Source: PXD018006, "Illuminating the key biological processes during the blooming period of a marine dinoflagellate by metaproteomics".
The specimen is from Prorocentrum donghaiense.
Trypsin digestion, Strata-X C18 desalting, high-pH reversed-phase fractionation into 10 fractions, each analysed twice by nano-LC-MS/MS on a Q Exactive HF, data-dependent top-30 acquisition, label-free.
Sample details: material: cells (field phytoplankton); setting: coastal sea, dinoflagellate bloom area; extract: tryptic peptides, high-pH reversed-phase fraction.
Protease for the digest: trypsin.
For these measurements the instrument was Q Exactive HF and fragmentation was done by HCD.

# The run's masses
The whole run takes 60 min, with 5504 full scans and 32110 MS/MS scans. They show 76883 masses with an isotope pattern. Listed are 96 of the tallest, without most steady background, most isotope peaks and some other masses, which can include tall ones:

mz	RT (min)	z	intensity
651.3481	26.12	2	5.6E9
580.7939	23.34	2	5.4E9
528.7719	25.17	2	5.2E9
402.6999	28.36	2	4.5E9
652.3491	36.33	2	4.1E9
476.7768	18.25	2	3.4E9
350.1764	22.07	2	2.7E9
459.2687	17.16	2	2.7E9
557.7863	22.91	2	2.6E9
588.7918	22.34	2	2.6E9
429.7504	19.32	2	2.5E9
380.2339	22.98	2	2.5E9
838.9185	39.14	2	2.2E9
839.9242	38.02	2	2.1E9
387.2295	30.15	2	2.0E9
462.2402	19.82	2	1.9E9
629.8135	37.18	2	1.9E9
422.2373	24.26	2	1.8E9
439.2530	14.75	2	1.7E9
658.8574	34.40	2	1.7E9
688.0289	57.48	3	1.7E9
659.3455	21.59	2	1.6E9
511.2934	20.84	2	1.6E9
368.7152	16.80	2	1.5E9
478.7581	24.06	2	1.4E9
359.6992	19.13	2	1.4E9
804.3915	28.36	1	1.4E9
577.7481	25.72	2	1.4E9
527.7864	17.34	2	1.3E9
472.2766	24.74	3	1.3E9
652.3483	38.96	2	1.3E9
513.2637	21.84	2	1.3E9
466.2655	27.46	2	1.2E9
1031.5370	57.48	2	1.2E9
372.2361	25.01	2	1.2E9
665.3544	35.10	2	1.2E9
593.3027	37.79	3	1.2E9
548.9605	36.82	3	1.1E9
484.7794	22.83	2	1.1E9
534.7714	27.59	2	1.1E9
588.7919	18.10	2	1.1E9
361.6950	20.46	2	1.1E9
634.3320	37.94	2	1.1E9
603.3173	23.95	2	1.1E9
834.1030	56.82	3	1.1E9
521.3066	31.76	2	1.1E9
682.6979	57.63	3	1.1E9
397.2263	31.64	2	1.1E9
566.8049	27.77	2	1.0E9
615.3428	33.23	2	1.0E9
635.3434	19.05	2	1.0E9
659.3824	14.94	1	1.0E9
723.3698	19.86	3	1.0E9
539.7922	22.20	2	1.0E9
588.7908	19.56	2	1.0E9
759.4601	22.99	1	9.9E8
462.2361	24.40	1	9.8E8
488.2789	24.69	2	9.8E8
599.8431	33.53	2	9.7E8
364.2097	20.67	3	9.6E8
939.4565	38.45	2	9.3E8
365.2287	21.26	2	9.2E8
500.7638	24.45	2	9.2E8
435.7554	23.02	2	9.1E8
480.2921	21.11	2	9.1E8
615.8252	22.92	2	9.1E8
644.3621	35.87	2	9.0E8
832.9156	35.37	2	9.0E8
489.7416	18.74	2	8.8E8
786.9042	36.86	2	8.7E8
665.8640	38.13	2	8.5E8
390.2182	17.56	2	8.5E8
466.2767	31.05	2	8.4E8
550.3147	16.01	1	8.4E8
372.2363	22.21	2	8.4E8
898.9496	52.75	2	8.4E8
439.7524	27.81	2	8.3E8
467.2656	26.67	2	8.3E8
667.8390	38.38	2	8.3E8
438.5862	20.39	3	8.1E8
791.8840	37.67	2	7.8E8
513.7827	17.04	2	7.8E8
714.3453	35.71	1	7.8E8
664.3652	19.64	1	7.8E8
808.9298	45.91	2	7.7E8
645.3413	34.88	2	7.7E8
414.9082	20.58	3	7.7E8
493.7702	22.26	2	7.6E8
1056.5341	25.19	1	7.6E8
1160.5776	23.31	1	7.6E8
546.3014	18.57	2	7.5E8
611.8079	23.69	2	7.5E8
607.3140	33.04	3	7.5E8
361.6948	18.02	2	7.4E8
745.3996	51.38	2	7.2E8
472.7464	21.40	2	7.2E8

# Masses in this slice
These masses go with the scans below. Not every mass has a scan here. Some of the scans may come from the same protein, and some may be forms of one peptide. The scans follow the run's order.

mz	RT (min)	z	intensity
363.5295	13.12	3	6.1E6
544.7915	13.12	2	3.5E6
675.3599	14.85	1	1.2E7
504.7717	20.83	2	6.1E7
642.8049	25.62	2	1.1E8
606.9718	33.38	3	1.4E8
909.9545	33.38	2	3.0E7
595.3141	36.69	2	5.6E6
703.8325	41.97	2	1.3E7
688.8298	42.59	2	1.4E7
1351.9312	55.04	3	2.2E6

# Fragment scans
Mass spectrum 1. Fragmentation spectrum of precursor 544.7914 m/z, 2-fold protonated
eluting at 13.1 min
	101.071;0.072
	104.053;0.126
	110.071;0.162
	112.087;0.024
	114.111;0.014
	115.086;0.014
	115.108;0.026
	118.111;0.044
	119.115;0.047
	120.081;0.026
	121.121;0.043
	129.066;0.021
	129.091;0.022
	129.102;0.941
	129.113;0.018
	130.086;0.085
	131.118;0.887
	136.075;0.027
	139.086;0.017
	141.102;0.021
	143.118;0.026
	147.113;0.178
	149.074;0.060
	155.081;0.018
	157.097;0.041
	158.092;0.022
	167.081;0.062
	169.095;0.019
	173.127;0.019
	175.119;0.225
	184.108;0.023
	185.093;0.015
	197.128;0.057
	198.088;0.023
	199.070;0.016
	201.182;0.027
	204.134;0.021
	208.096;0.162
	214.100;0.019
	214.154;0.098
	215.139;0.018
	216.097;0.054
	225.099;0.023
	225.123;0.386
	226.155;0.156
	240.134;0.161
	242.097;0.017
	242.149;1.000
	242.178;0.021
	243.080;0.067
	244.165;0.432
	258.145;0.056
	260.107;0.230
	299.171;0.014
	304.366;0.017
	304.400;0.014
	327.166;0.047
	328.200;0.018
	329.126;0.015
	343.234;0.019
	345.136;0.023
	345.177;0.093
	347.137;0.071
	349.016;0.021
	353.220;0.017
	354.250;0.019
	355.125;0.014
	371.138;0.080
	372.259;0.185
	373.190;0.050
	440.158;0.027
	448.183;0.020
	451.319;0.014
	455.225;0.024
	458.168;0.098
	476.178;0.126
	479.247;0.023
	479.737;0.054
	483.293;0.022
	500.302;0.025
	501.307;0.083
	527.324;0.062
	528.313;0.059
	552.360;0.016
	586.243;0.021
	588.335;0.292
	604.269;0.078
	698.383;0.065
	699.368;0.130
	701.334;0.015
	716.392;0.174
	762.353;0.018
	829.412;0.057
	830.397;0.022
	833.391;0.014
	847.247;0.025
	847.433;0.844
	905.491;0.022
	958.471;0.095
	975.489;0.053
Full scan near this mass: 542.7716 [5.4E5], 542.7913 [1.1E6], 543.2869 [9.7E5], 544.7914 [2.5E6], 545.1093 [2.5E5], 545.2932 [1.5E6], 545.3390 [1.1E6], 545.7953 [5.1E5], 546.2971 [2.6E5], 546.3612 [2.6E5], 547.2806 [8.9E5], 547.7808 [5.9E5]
Peak labels:
y1 +K 147.113
y2 +P 244.165
y3 +K 372.259
y4 +E 501.307
y5 +S 588.335
y6 +Q 716.392
y7 +M 847.433
y8 +Q 975.489
b2 +LQ 242.149
b3 +M 373.190
y1-H2O 129.102
y1-NH3 130.086
y2-H2O 226.155
y3-H2O 354.250
y4-H2O 483.293
y6-H2O 698.383
y6-NH3 699.368
y8-NH3 958.471
y8-H2O^2 479.247
y8-NH3^2 479.737
b2-NH3 225.123
a2 214.154
int. QS-H2O 198.088
int. QS 216.097
int. EK-H2O 240.134
int. EK 258.145
int. QM 260.107
int. SEK-H2O 327.166
int. MQS-H2O 329.126
int. SEK 345.177
int. MQS 347.137
int. MQSE 476.178
imm(Q) 101.071
imm(M) 104.053
Top hit: LQMQSEKPK
Chance of being right: 0.99

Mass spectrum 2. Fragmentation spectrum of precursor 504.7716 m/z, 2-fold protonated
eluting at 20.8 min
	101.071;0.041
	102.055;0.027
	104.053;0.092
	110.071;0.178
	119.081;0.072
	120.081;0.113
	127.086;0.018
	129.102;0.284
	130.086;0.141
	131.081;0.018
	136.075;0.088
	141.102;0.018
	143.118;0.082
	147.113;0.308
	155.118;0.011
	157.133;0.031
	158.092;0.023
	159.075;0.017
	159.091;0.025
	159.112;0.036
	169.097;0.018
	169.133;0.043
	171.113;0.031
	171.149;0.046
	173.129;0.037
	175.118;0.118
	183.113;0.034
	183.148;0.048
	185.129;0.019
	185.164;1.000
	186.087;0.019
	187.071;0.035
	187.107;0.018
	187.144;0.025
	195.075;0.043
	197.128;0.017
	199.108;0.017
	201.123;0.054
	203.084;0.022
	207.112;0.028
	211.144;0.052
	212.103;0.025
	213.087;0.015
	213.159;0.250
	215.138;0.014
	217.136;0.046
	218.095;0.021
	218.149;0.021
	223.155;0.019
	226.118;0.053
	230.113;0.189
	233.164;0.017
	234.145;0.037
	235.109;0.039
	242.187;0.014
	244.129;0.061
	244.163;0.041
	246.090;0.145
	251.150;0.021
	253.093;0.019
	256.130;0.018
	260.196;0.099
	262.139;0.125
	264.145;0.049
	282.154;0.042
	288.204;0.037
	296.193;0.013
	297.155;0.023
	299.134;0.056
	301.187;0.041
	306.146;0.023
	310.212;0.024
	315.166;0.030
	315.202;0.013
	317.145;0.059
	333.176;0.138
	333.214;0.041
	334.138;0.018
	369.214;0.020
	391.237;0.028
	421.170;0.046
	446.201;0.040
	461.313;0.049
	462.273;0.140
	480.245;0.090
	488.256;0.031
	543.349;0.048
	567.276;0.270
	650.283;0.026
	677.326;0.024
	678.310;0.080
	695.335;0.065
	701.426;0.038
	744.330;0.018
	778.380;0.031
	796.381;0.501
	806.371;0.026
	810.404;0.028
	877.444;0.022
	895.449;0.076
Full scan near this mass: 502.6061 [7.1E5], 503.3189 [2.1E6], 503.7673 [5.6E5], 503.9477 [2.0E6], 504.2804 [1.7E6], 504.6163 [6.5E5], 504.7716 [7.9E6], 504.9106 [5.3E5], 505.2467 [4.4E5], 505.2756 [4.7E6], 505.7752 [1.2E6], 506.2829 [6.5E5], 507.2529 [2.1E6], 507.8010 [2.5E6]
Peak labels:
y1 +K 147.113
y2 +D 262.139
y3 +A 333.176
y4 +F 480.245
y5 +S 567.276
y6 +Q 695.335
y7 +T 796.381
y8 +V 895.449
b2 +LV 213.159
y1-H2O 129.102
y1-NH3 130.086
y2-H2O 244.129
y3-H2O 315.166
y6-H2O 677.326
y6-NH3 678.310
y8-H2O 877.444
b3-H2O 296.193
a2 185.164
int. AD-CO 159.075
int. VT-CO 173.129
int. VT-H2O 183.113
int. AD 187.071
int. VT 201.123
int. SF-CO 207.112
int. TQ-H2O 212.103
int. TQ 230.113
int. SF 235.109
int. TQS-H2O 299.134
int. SFA 306.146
int. TQS 317.145
int. FAD 334.138
int. SFAD 421.170
imm(Q) 101.071
imm(F) 120.081
Top hit: LVTQSFADK
Chance of being right: 0.99

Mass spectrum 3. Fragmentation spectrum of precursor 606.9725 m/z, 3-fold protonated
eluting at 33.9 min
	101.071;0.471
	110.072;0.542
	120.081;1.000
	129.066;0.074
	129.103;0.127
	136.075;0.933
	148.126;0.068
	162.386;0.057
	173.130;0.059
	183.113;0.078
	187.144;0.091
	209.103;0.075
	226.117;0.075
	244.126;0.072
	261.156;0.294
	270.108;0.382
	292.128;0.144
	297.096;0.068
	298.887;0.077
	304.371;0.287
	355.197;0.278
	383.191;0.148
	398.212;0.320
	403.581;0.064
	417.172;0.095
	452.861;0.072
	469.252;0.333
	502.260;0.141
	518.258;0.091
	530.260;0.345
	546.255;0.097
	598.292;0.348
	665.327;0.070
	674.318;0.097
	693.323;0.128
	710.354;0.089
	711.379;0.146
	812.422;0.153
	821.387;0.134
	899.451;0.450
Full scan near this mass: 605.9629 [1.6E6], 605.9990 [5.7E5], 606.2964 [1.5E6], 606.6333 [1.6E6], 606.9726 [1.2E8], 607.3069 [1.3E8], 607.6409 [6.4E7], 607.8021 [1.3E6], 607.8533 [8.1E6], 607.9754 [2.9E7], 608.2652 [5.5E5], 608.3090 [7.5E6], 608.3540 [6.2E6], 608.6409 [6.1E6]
Peak labels: nothing assigned
Top hit: none found

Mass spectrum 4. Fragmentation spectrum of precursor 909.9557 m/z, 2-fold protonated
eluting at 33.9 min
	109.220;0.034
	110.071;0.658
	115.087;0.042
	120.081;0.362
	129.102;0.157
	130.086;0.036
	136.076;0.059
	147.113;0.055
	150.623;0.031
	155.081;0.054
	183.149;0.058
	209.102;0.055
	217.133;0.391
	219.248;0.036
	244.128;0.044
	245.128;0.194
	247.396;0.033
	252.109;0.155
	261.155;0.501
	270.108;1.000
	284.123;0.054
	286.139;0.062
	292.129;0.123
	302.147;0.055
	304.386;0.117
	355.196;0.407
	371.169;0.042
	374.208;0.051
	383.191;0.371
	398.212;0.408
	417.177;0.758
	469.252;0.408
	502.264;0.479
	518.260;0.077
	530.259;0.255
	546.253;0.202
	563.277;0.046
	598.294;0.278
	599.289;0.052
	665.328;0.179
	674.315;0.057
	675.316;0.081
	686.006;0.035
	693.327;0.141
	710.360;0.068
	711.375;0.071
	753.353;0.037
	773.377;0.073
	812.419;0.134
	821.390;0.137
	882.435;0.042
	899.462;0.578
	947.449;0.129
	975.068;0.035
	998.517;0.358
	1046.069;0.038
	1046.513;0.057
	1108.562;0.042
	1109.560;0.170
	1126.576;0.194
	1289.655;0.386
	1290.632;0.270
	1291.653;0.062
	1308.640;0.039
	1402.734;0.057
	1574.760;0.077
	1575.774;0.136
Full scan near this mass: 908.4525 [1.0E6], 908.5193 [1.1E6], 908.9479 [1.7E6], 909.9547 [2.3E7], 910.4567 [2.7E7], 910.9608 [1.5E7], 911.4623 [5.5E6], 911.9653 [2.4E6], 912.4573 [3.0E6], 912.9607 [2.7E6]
Peak labels: nothing assigned
Top hit: no reliable match

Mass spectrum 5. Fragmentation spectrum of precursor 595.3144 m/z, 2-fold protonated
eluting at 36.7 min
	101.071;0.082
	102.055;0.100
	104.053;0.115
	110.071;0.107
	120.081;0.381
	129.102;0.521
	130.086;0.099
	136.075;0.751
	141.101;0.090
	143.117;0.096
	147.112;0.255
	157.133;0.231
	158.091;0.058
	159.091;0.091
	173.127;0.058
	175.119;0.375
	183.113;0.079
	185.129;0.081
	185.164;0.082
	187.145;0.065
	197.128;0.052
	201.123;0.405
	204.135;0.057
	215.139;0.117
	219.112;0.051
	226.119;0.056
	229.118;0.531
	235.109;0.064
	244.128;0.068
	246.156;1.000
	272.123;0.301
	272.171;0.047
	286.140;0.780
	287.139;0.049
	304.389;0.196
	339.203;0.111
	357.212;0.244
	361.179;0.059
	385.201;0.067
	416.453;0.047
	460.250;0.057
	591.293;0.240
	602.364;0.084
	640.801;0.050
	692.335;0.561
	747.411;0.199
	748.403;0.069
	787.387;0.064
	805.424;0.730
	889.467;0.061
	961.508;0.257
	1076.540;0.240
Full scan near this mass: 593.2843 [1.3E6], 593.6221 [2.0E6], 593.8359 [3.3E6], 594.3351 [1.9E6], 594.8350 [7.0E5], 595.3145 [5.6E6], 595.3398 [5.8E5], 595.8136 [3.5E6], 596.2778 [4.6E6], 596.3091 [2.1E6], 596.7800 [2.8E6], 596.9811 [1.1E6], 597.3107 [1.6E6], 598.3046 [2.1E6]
Peak labels:
y1 +R 175.119
y2 +A 246.156
y3 +D 361.179
y4 +V 460.250
y5 +M 591.293
y6 +T 692.335
y7 +L 805.424
y9 +GV 961.508
y10 +D 1076.540
b2 +ID 229.118
b3 +G 286.140
b4 +V 385.201
y1-NH3 158.091
y5-H2O^2 287.139
a2 201.123
a4 357.212
int. LT-CO 187.145
int. LT-H2O 197.128
int. LT 215.139
int. DGV 272.123
imm(M) 104.053
Top hit: IDGVLTMVDAR
Chance of being right: 0.99

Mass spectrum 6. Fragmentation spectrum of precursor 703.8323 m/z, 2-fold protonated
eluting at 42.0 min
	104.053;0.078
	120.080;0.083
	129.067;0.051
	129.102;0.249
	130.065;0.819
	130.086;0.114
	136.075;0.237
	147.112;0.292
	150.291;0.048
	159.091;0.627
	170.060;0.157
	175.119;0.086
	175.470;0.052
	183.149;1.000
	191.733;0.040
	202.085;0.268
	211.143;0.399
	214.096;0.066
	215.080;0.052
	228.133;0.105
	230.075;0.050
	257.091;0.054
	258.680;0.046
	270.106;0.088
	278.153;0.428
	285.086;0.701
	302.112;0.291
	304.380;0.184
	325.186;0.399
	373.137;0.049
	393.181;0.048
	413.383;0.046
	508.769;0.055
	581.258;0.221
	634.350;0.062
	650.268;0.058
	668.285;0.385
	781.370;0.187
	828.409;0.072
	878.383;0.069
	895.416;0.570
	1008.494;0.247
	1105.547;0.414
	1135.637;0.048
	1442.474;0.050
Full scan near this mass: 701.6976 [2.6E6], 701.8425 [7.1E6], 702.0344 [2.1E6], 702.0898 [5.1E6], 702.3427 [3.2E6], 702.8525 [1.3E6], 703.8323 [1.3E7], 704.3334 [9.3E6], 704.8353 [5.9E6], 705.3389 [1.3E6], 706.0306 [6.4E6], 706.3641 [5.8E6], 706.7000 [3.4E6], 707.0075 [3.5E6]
Peak labels:
y1 +K 147.112
y2 +M 278.153
y3 +D 393.181
y5 +ST 581.258
y6 +S 668.285
y7 +L 781.370
y8 +N 895.416
y9 +L 1008.494
y10 +P 1105.547
b2 +WD 302.112
y1-H2O 129.102
y1-NH3 130.086
y6-H2O 650.268
y8-NH3 878.383
int. PL-CO 183.149
int. PL 211.143
int. LN 228.133
int. PLN 325.186
imm(M) 104.053
imm(W) 159.091
Top hit: WDPLNLSSTDMK
Chance of being right: 0.99

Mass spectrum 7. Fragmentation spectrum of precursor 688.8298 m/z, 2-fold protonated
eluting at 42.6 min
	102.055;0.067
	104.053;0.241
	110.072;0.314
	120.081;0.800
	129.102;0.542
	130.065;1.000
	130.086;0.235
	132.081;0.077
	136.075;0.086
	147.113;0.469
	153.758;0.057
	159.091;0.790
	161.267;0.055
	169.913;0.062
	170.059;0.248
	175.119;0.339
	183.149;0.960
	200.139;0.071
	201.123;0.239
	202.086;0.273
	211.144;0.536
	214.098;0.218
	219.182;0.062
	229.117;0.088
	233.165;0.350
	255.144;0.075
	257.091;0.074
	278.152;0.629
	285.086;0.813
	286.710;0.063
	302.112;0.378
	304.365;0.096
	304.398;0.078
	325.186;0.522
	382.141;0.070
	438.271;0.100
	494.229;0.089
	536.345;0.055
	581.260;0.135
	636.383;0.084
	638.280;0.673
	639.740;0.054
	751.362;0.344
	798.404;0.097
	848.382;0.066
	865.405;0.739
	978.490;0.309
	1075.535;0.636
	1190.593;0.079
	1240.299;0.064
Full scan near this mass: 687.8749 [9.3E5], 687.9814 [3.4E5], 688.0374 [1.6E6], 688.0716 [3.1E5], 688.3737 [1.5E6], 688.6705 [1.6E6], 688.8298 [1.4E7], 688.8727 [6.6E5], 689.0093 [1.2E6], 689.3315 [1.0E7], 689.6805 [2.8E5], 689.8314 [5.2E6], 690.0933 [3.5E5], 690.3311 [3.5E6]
Peak labels:
y1 +K 147.113
y2 +M 278.152
y4 +TD 494.229
y5 +S 581.260
y6 +G 638.280
y7 +L 751.362
y8 +N 865.405
y9 +L 978.490
y10 +P 1075.535
b2 +WD 302.112
y1-H2O 129.102
y1-NH3 130.086
y8-NH3 848.382
int. PL-CO 183.149
int. PL 211.144
int. PLN 325.186
int. PLNL 438.271
imm(M) 104.053
imm(W) 159.091
Top hit: WDPLNLGSTDMK
Chance of being right: 0.99

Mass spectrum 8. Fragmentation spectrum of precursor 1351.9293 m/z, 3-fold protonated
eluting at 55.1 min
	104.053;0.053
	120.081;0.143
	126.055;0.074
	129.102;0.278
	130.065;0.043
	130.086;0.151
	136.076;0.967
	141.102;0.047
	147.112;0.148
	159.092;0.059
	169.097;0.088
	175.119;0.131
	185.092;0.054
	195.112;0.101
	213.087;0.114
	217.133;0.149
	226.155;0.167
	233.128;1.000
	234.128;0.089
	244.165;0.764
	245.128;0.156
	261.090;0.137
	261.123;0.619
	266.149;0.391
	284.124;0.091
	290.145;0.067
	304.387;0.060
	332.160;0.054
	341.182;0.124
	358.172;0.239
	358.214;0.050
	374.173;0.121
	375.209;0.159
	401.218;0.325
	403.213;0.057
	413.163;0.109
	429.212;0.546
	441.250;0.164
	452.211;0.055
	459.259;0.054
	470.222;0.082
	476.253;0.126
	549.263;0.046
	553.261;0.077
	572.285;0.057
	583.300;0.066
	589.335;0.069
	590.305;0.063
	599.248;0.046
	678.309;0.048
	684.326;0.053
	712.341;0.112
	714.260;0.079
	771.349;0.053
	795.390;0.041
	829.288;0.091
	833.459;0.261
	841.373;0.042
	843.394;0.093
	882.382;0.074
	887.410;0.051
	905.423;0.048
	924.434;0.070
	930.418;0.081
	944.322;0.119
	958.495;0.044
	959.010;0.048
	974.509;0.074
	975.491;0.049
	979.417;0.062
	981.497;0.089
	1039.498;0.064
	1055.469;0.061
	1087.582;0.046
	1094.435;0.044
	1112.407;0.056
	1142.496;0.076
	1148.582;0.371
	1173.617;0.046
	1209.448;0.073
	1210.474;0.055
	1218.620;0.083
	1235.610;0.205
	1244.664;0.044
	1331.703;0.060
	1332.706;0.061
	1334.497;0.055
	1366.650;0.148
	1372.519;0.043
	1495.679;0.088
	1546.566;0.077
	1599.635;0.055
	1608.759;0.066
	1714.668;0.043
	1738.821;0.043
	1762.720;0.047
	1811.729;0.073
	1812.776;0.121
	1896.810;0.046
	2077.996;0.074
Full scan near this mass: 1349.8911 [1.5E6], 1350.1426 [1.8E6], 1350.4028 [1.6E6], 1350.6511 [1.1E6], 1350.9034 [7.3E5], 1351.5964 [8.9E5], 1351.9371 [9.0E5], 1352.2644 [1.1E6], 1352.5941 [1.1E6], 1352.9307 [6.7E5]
Peak labels:
y1 +K 147.112
y2 +P 244.165
y3 +M 375.209
y4 +T 476.253
y5 +L 589.335
y7 +PF 833.459
y10 +PSM 1148.582
y11 +S 1235.610
y12 +M 1366.650
y13 +E 1495.679
y14 +L 1608.759
y18 2077.996
y18^2 1039.498
b2 +YP 261.123
b3 +P 358.172
b4 +A 429.212
b8 841.373
b12 1372.519
b15 +WGF 1762.720
y1-H2O 129.102
y1-NH3 130.086
y2-H2O 226.155
a2 233.128
a4 401.218
int. PA-CO 141.102
int. PA 169.097
int. SP 185.092
int. PP 195.112
int. PD 213.087
int. FP-CO 217.133
int. FP 245.128
int. EM 261.090
int. PPA 266.149
int. PGQ(+0.98) 284.124
int. PDK 341.182
int. PFL 358.214
int. LEM 374.173
int. PGQ(+0.98)E 413.163
int. PAPGQ(+0.98) 452.211
int. PFLT 459.259
int. PDKE 470.222
int. PPAPGQ(+0.98) 549.263
int. PDPDK 553.261
int. PGQ(+0.98)EW 599.248
imm(M) 104.053
imm(F) 120.081
imm(Y) 136.076
imm(W) 159.092
Top hit: YPPAPGQ(+0.98)EWDDDWGFPDPDKELEMSPSMPFLTMPK selected as M+2
Chance of being right: 0.85
Next best: none of these - 0.15

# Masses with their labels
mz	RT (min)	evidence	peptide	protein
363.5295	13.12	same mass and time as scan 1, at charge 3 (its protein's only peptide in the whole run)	LQMQSEKPK	ADP/ATP translocase (A0A7S2TER6) (rests on one peptide)
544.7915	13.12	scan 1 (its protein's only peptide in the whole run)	LQMQSEKPK	ADP/ATP translocase (A0A7S2TER6) (rests on one peptide)
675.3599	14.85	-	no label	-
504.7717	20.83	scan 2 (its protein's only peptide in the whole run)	LVTQSFADK	Acetylornithine transaminase (A0ABN9XTD4) (rests on one peptide)
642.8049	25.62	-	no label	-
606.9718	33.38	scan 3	no label	-
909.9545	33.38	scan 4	no label	-
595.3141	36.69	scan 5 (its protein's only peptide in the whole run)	IDGVLTMVDAR	CobW C-terminal domain-containing protein (A0ABN9UIC9) (rests on one peptide)
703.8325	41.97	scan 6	WDPLNLSSTDMK	Uncharacterized protein (A0ABN9TUJ9)
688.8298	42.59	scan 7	WDPLNLGSTDMK	a variant or close relative of Uncharacterized protein (A0ABN9TUJ9)
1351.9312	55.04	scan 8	YPPAPGQ(+0.98)EWDDDWGFPDPDKELEMSPSMPFLTMPK selected as M+2	Uncharacterized protein (A0ABN9TUJ9)

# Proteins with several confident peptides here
- Scans 6, 7 and 8: 3 peptides of Uncharacterized protein (PCOR1329_LOCUS42491, A0ABN9TUJ9, Prorocentrum cordatum) or of its close relatives.